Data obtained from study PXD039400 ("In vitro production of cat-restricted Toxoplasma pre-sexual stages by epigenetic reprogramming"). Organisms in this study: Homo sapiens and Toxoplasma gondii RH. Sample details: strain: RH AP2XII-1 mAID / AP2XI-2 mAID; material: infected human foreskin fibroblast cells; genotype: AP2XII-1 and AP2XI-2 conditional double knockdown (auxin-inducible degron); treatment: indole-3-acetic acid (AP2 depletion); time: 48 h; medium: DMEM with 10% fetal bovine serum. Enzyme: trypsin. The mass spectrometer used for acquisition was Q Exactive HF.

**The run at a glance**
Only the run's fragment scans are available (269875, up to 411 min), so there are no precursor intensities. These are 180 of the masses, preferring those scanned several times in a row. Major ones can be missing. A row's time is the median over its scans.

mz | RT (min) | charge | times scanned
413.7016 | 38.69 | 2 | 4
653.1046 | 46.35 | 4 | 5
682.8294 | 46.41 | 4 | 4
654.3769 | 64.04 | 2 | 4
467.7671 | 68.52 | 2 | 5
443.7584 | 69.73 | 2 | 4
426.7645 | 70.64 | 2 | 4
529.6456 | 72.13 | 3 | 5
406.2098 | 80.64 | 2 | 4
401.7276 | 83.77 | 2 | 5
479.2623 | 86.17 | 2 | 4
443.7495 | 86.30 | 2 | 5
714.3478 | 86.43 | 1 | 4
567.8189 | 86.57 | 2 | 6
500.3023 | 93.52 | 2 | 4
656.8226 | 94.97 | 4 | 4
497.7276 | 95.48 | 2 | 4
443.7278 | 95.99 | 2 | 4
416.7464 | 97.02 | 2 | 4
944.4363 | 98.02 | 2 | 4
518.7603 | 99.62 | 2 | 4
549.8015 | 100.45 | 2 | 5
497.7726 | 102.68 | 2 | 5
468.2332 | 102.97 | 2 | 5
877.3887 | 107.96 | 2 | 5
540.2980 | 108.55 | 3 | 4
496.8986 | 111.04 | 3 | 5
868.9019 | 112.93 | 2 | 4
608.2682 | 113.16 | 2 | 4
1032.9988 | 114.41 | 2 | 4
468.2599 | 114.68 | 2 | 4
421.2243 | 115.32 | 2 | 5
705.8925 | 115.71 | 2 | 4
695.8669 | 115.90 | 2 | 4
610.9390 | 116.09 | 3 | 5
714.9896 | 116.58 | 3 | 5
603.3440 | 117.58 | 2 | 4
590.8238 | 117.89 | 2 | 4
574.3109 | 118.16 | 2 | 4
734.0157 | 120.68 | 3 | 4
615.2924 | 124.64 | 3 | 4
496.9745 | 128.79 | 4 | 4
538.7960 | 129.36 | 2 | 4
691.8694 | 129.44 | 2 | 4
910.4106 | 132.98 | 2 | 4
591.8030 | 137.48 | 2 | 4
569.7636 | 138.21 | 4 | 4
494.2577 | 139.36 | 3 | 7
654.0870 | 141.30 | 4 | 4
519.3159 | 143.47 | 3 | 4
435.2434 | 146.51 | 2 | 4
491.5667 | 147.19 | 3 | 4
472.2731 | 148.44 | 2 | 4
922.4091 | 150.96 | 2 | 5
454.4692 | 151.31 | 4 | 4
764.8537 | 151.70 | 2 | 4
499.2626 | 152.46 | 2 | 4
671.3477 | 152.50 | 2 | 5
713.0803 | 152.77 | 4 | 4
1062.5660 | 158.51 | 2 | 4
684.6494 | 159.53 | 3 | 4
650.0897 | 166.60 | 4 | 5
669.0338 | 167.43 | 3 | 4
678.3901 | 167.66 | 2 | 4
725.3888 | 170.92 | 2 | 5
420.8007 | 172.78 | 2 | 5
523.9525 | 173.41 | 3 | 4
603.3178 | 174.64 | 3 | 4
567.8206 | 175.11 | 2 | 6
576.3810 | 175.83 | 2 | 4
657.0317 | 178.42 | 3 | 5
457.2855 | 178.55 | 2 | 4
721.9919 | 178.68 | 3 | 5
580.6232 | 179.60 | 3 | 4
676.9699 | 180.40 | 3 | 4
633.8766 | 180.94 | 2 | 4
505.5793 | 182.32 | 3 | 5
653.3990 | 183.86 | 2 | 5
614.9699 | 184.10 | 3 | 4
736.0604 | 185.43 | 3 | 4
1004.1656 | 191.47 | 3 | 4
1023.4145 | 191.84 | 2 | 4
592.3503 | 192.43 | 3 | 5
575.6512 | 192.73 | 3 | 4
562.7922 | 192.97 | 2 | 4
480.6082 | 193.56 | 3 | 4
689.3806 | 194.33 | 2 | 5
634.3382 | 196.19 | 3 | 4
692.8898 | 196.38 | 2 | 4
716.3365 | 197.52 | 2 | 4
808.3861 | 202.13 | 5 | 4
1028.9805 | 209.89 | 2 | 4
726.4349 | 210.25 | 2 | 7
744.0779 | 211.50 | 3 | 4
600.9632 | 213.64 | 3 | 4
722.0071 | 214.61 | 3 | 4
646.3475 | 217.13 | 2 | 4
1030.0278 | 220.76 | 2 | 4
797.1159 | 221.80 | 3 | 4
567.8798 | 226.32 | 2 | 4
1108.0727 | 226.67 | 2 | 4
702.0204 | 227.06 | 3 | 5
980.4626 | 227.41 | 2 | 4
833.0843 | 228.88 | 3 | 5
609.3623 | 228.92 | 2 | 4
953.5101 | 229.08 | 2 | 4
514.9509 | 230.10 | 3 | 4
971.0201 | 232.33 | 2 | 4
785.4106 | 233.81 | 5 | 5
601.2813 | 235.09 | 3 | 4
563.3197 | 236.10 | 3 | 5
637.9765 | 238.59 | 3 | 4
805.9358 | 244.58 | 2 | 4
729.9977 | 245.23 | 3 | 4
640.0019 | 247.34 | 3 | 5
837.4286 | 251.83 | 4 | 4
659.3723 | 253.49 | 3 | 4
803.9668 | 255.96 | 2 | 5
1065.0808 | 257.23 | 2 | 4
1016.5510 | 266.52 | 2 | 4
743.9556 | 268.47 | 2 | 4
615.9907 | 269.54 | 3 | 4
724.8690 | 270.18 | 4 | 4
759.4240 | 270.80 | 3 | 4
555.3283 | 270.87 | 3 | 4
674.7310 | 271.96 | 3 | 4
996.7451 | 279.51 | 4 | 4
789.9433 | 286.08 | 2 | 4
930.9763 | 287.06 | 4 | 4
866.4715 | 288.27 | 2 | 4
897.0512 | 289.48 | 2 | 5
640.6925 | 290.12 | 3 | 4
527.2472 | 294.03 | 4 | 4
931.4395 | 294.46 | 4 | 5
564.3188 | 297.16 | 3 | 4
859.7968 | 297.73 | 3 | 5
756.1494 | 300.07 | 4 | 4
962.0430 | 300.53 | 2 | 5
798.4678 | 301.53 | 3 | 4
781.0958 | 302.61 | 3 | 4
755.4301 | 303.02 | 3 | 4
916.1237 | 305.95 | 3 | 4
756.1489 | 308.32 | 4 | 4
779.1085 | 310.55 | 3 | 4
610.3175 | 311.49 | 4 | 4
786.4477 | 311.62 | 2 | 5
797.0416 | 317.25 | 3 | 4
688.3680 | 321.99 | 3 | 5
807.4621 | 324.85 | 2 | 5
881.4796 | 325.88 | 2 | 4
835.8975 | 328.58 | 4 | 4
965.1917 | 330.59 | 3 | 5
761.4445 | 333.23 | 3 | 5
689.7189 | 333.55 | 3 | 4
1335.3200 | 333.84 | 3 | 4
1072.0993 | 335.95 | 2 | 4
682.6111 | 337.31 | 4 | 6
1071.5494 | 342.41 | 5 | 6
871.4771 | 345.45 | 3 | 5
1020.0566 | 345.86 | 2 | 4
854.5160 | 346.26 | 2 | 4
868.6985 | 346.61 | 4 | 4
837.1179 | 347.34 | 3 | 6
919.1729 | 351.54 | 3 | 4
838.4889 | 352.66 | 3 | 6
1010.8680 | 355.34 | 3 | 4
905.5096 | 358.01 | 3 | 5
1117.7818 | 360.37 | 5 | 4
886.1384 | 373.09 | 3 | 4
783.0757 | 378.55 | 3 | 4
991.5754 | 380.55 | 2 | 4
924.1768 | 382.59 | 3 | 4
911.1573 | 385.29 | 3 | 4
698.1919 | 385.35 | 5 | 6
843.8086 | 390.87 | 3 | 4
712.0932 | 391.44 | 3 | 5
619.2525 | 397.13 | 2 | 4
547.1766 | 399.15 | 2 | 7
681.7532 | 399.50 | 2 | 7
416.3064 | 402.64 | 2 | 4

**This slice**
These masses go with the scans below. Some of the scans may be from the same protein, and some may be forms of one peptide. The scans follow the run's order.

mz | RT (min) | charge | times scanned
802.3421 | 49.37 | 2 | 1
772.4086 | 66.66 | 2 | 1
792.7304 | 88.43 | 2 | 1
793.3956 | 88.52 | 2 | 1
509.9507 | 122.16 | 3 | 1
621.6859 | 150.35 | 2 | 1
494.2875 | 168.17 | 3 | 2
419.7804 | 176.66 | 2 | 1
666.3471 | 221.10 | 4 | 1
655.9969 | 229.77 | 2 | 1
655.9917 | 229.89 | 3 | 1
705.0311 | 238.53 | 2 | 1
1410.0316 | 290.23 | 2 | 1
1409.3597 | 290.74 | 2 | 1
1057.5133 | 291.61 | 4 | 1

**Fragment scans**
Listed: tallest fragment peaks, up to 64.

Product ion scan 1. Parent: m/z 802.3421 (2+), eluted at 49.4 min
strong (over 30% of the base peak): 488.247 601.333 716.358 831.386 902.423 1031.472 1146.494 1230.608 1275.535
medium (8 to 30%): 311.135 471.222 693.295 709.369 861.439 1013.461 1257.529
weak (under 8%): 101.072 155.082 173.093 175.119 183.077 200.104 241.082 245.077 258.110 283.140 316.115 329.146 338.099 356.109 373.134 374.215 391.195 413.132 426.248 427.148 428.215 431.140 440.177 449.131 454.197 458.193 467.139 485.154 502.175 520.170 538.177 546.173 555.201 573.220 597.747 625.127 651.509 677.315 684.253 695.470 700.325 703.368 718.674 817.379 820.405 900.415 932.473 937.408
Rank 1: EAQEDEADDIPTDR - 0.99
Protein: Rhoptry protein ROP12 (BN1205_045220, B9QFH2, Toxoplasma gondii)
Annotation:
y10+	1146.494
y4+	488.247
y11+	1275.535
y8+	902.423
y9+	1031.472
y5+	601.333
y7+	831.386
y6+	716.358
y11-H2O+	1257.529
y9-H2O+	1013.461
y12-H2O++	693.295
b3-H2O+	311.135
y4-NH3+	471.222
b5-H2O+	555.201
y1+	175.119
b3+	329.146
b4-H2O+	440.177
int(QED)	373.134
int(ED)	245.077
b5+	573.220
int(QE)	258.110
b6-H2O+	684.253
b2-H2O+	183.077
int(AQ)	200.104
y3+	391.195
int(DEA)	316.115
Q immonium	101.072
a2+	173.093
b4+	458.193
int(DEAD)	431.140

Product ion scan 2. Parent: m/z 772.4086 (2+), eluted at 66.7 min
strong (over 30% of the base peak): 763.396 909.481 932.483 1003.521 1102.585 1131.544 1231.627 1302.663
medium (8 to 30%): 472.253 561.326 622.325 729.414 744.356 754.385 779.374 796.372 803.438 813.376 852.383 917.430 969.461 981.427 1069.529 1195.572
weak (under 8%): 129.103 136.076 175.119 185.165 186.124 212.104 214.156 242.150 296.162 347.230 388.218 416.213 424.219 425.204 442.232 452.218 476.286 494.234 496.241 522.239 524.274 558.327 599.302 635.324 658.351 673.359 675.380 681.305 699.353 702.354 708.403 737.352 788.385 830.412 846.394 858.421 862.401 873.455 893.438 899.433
Rank 1: QIAEVAEQAQTLSR - 0.99
Protein: Conserved oligomeric Golgi complex subunit 6 (BN1205_064900, V4ZJ50, Toxoplasma gondii)
Annotation:
y12+	1302.663
y9+	1003.521
y10+	1102.585
y11+	1231.627
prec-H2O++	763.396
y8+	932.483
y7+	803.438
y6+	675.380
b4-NH3+	425.204
b4-H2O+	424.219
y1+	175.119
a2+	214.156
y6-NH3+	658.351
y4+	476.286
b5-NH3+	524.274
b2+	242.150
b4+	442.232
b3-NH3+	296.162

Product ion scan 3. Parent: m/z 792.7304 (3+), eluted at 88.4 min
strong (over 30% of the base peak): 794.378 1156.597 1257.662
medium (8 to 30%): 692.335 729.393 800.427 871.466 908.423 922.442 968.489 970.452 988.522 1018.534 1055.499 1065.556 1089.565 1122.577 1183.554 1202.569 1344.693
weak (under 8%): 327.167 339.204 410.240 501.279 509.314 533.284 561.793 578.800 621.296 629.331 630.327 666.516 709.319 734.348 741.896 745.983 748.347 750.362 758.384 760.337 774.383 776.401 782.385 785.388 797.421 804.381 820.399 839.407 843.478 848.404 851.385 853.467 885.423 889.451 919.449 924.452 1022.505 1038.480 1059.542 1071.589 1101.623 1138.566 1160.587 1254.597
Rank 1: APLQVGTEQSGDAGPDDEVLLHK - 0.90
Protein: Conserved oligomeric Golgi complex subunit 6 (BN1205_064900, V4ZJ50, Toxoplasma gondii)
Annotation:
y9+	1065.556
y10+	1122.577
b12+	1183.554
y8+	968.489
y9++	533.284
b13+	1254.597
y7+	853.467
y10++	561.793
b4+	410.240
b5+	509.314

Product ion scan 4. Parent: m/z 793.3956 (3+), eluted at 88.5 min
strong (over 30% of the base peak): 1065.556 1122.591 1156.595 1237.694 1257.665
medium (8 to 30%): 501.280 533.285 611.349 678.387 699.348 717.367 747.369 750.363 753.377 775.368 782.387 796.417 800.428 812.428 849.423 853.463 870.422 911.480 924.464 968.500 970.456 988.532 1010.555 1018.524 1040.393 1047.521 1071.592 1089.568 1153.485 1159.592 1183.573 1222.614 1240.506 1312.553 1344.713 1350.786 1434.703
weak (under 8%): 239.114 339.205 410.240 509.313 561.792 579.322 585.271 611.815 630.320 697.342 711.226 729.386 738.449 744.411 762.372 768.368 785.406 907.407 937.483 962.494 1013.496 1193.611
Rank 1: APLQVGTEQSGDAGPDDEVLLHK with an M+2 precursor - 0.85 or anything else - 0.15
Protein: Conserved oligomeric Golgi complex subunit 6 (BN1205_064900, V4ZJ50, Toxoplasma gondii)
Annotation:
y10+	1122.591
y9+	1065.556
y8+	968.500
b9+	924.464
y9++	533.285
b8+	796.417
y11+	1193.611
b5+	509.313
y10++	561.792
b4+	410.240
y6+	738.449
int(PLQ)	339.205

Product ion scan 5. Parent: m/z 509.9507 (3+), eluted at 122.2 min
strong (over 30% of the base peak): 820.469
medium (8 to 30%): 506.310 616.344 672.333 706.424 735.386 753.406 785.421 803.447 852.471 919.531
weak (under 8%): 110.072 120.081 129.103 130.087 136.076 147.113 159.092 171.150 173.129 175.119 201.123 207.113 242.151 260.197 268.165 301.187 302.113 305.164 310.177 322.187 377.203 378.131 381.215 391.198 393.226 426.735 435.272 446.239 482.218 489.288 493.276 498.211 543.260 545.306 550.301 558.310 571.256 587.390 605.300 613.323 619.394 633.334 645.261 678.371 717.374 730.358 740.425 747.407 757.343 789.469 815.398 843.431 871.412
Rank 1: ATLQYVVHAVAAER - 0.99
Protein: Conserved oligomeric Golgi complex subunit 6 (BN1205_064900, V4ZJ50, Toxoplasma gondii)
Annotation:
y7+	753.406
y6+	616.344
y8+	852.471
y7-H2O+	735.386
H immonium	110.072
y1+	175.119
y7++	377.203
Y immonium	136.076
y5+	545.306
y4+	446.239
y11-NH3++	613.323
y12++	678.371
y8++	426.735
int(QYV)	391.198
int(AVA)	242.151
b3-H2O+	268.165

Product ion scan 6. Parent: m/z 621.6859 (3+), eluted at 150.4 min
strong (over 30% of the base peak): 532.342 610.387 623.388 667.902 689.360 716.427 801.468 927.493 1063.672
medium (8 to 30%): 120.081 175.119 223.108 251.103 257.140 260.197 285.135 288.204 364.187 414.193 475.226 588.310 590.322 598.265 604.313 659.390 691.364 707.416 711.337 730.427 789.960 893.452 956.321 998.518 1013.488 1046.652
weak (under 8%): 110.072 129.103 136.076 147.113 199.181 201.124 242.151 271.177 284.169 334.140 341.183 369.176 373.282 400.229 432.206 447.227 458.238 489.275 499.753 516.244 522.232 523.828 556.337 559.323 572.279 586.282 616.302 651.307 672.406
Rank 1: HFFPN[+0.9840]GVPIVVVRPQR - 0.99
Protein: Rhoptry protein ROP12 (BN1205_045220, B9QFH2, Toxoplasma gondii)
Annotation:
y11++	610.387
y13++	716.427
y12++	667.902
y9+	1063.672
y9++	532.342
b3-H2O+	414.193
y9-NH3+	1046.652
y14++	789.960
b2+	285.135
y1+	175.119
y12-NH3++	659.390
a2+	257.140
F immonium	120.081
H immonium	110.072
int(PN[+0.9840]GV)	369.176
y4+	556.337
y3+	400.229
b3+	432.206
y9-NH3++	523.828

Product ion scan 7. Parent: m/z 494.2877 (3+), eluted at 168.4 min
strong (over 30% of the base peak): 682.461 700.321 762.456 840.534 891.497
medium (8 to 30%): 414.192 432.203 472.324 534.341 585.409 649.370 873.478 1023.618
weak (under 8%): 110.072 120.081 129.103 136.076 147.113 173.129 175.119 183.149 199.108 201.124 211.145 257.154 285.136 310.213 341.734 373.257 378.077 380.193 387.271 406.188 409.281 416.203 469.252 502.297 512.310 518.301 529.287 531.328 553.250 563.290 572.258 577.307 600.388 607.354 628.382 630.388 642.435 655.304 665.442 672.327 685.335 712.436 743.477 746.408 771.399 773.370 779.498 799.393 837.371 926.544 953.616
Relative to scan 6, the neutral mass is about 382.19 Da lighter. The peaks in common include that scan's b2+, b3+ and y1+.
Rank 1: HFFPNGVPIVVVR - 0.99
Protein: Rhoptry protein ROP12 (BN1205_045220, B9QFH2, Toxoplasma gondii)
Annotation:
y6+	682.461
b6+	700.321
y4+	472.324
b3-H2O+	414.192
b3+	432.203
y5+	585.409
a6+	672.327
int(PI-CO)	183.149
b2+	285.136
y1+	175.119
F immonium	120.081
b7+	799.393
int(VPI)	310.213
int(PI)	211.145
y6++	341.734
y3+	373.257
H immonium	110.072
a7+	771.399
y6-NH3+	665.442
int(VPIV)	409.281

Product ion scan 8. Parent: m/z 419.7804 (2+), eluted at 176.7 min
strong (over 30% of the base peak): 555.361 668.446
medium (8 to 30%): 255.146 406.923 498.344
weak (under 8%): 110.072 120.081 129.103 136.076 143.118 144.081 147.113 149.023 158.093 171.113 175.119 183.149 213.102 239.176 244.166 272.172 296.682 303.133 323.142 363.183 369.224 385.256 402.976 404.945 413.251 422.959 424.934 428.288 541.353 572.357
Rank 1: GLLGLLPR - 0.95
Protein: Conserved oligomeric Golgi complex subunit 6 (BN1205_064900, V4ZJ50, Toxoplasma gondii)
Annotation:
y5+	555.361
y6+	668.446
y4+	498.344
y2-NH3+	255.146
y3+	385.256
a2+	143.118
y2+	272.172
y1+	175.119
b2+	171.113
y1-NH3+	158.093

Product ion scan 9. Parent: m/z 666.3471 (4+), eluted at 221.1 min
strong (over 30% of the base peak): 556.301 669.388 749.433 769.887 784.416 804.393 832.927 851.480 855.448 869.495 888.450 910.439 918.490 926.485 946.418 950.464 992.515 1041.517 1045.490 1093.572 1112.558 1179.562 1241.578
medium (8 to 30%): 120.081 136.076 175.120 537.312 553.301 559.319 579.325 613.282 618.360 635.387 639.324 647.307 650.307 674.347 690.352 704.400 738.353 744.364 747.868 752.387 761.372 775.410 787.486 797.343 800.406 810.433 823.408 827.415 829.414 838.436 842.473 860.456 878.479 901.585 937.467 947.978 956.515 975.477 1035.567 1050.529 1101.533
Rank 1: VLLTHASFPSAPSLEADAADLPFHR - 0.99
Protein: Putative transmembrane protein (BN1205_081175, V4ZEK9, Toxoplasma gondii)
Annotation:
y10+	1112.558
y4+	556.301
y8+	926.485
y9+	1041.517
y5+	669.388
b8-H2O+	851.480
y6+	784.416
y11+	1241.578
y7+	855.448
y14++	769.887
b22-H2O++	1093.572
b8+	869.495
y17-H2O++	888.450
b10-H2O+	1035.567
b7-H2O+	704.400
y14-NH3++	761.372
int(PSLEAD)	613.282
F immonium	120.081
b6+	635.387
y7-NH3+	838.436
y1+	175.120
int(PSAPSL)	553.301

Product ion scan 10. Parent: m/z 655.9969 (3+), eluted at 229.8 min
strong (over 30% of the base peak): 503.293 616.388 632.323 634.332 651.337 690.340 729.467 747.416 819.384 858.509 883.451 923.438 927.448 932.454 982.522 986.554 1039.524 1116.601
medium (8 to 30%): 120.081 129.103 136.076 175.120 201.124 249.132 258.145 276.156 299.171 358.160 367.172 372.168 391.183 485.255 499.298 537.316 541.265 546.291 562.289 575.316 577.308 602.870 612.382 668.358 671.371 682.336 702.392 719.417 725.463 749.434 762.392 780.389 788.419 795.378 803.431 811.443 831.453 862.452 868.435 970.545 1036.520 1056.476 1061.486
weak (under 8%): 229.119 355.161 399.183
Rank 1: HQTPIGLYEFEFLDEK - 0.90
Protein: Phosphatidylcholine transfer protein (BN1205_024580, A0A125YIG1, Toxoplasma gondii)
Annotation:
b6+	634.332
b7+	747.416
y7+	927.448
y5+	651.337
b9+	1039.524
Y immonium	136.076
F immonium	120.081
b3+	367.172
y3+	391.183
a7+	719.417
y2+	276.156
y2-H2O+	258.145
y1-H2O+	129.103
int(LDE)	358.160
b5+	577.308

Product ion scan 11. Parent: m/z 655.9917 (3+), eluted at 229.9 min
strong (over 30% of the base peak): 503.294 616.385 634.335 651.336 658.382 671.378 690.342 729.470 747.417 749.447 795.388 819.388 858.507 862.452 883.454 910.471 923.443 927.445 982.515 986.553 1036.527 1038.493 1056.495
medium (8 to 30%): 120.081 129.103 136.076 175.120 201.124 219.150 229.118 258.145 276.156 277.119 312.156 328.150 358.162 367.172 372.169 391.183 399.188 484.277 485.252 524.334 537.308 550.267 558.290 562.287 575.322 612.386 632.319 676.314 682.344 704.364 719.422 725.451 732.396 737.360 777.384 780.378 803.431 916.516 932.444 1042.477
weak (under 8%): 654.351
The same precursor as scan 10 and at about the same time. Shared peaks include scan 10's b3+, b6+, b7+, y2+, y3+, y5+ and y7+.
Rank 1: HQTPIGLYEFEFLDEK - 0.99
Protein: Phosphatidylcholine transfer protein (BN1205_024580, A0A125YIG1, Toxoplasma gondii)
Annotation:
b7+	747.417
y7+	927.445
b6+	634.335
y8+	1056.495
b8+	910.471
y5+	651.336
Y immonium	136.076
F immonium	120.081
y6+	780.378
y3+	391.183
b3+	367.172
a7+	719.422
y2-H2O+	258.145
y2+	276.156
int(LDE)	358.162
y1-H2O+	129.103

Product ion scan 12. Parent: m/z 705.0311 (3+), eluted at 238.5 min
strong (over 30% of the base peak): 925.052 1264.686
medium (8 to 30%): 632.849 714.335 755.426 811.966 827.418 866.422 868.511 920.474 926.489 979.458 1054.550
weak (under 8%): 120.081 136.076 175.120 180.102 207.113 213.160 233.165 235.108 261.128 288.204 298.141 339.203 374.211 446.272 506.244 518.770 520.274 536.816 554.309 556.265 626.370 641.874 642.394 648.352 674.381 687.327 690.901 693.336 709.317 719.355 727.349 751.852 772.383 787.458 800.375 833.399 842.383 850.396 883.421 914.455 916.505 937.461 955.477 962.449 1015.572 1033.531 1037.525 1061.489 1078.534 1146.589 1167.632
Rank 1: AYAELDSVPLQVLC[+57.0215]HEIR - 0.99
Protein: Phosphatidylcholine transfer protein (BN1205_024580, A0A125YIG1, Toxoplasma gondii)
Annotation:
y10+	1264.686
y10++	632.849
y8+	1054.550
y7+	926.489
y6+	827.418
y5+	714.335
y9+	1167.632
a2+	207.113
b2+	235.108
Y immonium	136.076
y8-NH3+	1037.525
y4+	554.309
y2+	288.204
y1+	175.120
int(VL)	213.160
int(PLQ)	339.203
y8-H2O++	518.770

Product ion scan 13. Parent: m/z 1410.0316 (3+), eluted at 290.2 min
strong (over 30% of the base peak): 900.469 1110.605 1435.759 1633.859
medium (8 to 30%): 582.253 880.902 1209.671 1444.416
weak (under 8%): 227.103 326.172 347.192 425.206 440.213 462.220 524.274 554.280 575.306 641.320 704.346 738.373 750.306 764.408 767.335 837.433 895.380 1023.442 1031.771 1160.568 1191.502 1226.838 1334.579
Rank 1: NAPPTNGDPTDQPDVQLNAVDIDGFPTPEVPLPVELDAEK with an M+3 precursor - 0.80 or anything else - 0.20
Protein: Rhoptry protein ROP12 (BN1205_045220, B9QFH2, Toxoplasma gondii), if the peptide is right
Annotation:
y10+	1110.605
y15+	1633.859
y13+	1435.759
y8+	900.469
y11+	1209.671
int(PPTNGD)	582.253
b12-NH3+	1191.502
int(PEV)	326.172
y6+	704.346
b8-NH3+	750.306
int(PVELD)	554.280
b8+	767.335
y4+	462.220
int(PTPEV)	524.274
int(PE)	227.103
y5+	575.306
int(QPDV)	440.213
int(PTPE)	425.206
y3+	347.192

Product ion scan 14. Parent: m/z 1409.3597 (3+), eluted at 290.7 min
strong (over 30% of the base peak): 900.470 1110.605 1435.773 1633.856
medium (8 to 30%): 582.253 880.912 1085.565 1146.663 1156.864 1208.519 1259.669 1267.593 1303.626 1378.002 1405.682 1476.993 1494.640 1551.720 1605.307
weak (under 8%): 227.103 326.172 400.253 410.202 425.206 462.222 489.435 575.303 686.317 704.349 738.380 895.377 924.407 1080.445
Rank 1: NAPPTNGDPTDQPDVQLNAVDIDGFPTPEVPLPVELDAEK with an M+1 precursor - 0.55 or anything else - 0.45
Protein: Rhoptry protein ROP12 (BN1205_045220, B9QFH2, Toxoplasma gondii), if the peptide is right
Annotation:
y10+	1110.605
y15+	1633.856
y8+	900.470
y13+	1435.773
b12+	1208.519
int(PPTNGD)	582.253
b11+	1080.445
y6+	704.349
int(PEV)	326.172
y5+	575.303
int(PE)	227.103
y4+	462.222
int(PTPE)	425.206
int(PPTN)	410.202

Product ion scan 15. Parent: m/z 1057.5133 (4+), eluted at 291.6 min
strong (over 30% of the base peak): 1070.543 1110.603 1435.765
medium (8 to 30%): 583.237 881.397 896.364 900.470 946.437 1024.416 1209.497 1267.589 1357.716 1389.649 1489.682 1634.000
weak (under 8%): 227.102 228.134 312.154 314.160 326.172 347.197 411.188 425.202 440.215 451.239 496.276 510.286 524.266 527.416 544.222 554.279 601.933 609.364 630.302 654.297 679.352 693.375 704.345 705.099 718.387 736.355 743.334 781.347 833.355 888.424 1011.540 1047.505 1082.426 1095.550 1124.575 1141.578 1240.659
Rank 1: NAPPTN[+0.9840]GDPTDQPDVQLNAVDIDGFPTPEVPLPVELDAEK with an M+1 precursor - 0.50 or anything else - 0.50
Protein: Rhoptry protein ROP12 (BN1205_045220, B9QFH2, Toxoplasma gondii), if the peptide is right
Annotation:
y10+	1110.603
y13+	1435.765
y8+	900.470
b12+	1209.497
int(PPTN[+0.9840]GD)	583.237
y13++	718.387
int(PEV)	326.172
y6+	704.345
int(PVELD)	554.279
int(PE)	227.102
int(PPTN[+0.9840])	411.188
int(QPDV)	440.215
int(PTPE)	425.202
int(PDV)	312.154
int(VQ)	228.134

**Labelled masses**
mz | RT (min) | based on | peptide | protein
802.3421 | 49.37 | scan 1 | EAQEDEADDIPTDR | Rhoptry protein ROP12 (B9QFH2)
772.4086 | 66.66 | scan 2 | QIAEVAEQAQTLSR | Conserved oligomeric Golgi complex subunit 6 (V4ZJ50)
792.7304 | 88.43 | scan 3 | APLQVGTEQSGDAGPDDEVLLHK | Conserved oligomeric Golgi complex subunit 6 (V4ZJ50)
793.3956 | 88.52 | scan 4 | APLQVGTEQSGDAGPDDEVLLHK with an M+2 precursor | Conserved oligomeric Golgi complex subunit 6 (V4ZJ50)
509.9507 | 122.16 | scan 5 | ATLQYVVHAVAAER | Conserved oligomeric Golgi complex subunit 6 (V4ZJ50)
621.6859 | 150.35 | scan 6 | HFFPN[+0.9840]GVPIVVVRPQR | Rhoptry protein ROP12 (B9QFH2)
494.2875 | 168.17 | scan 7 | HFFPNGVPIVVVR | Rhoptry protein ROP12 (B9QFH2)
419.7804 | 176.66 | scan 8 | GLLGLLPR | Conserved oligomeric Golgi complex subunit 6 (V4ZJ50)
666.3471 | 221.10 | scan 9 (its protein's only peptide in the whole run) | VLLTHASFPSAPSLEADAADLPFHR | Putative transmembrane protein (V4ZEK9) (rests on one peptide)
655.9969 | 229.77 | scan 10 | HQTPIGLYEFEFLDEK | Phosphatidylcholine transfer protein (A0A125YIG1)
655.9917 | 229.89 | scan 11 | HQTPIGLYEFEFLDEK | Phosphatidylcholine transfer protein (A0A125YIG1)
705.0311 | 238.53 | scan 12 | AYAELDSVPLQVLC[+57.0215]HEIR | Phosphatidylcholine transfer protein (A0A125YIG1)
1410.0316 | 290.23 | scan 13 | NAPPTNGDPTDQPDVQLNAVDIDGFPTPEVPLPVELDAEK with an M+3 precursor (uncertain) | Rhoptry protein ROP12 (B9QFH2), if the peptide is right
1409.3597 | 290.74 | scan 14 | NAPPTNGDPTDQPDVQLNAVDIDGFPTPEVPLPVELDAEK with an M+1 precursor (uncertain) | Rhoptry protein ROP12 (B9QFH2), if the peptide is right
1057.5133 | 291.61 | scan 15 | NAPPTN[+0.9840]GDPTDQPDVQLNAVDIDGFPTPEVPLPVELDAEK with an M+1 precursor (uncertain) | Rhoptry protein ROP12 (B9QFH2), if the peptide is right

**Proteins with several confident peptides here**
- Scans 1, 6 and 7: 3 peptides of Rhoptry protein ROP12 (BN1205_045220, B9QFH2, Toxoplasma gondii). These scans cover residues 66-79 and 213-228 of its 236 residues. Scans 13, 14 and 15 may belong here too.
- Scans 2, 3, 4, 5 and 8: 4 peptides of Conserved oligomeric Golgi complex subunit 6 (BN1205_064900, V4ZJ50, Toxoplasma gondii). These scans cover residues 185-198, 602-615, 620-627 and 1201-1223 of its 1298 residues.
- Scans 10, 11 and 12: 2 peptides of Phosphatidylcholine transfer protein (BN1205_024580, A0A125YIG1, Toxoplasma gondii). These scans cover residues 636-651 and 687-704 of its 857 residues.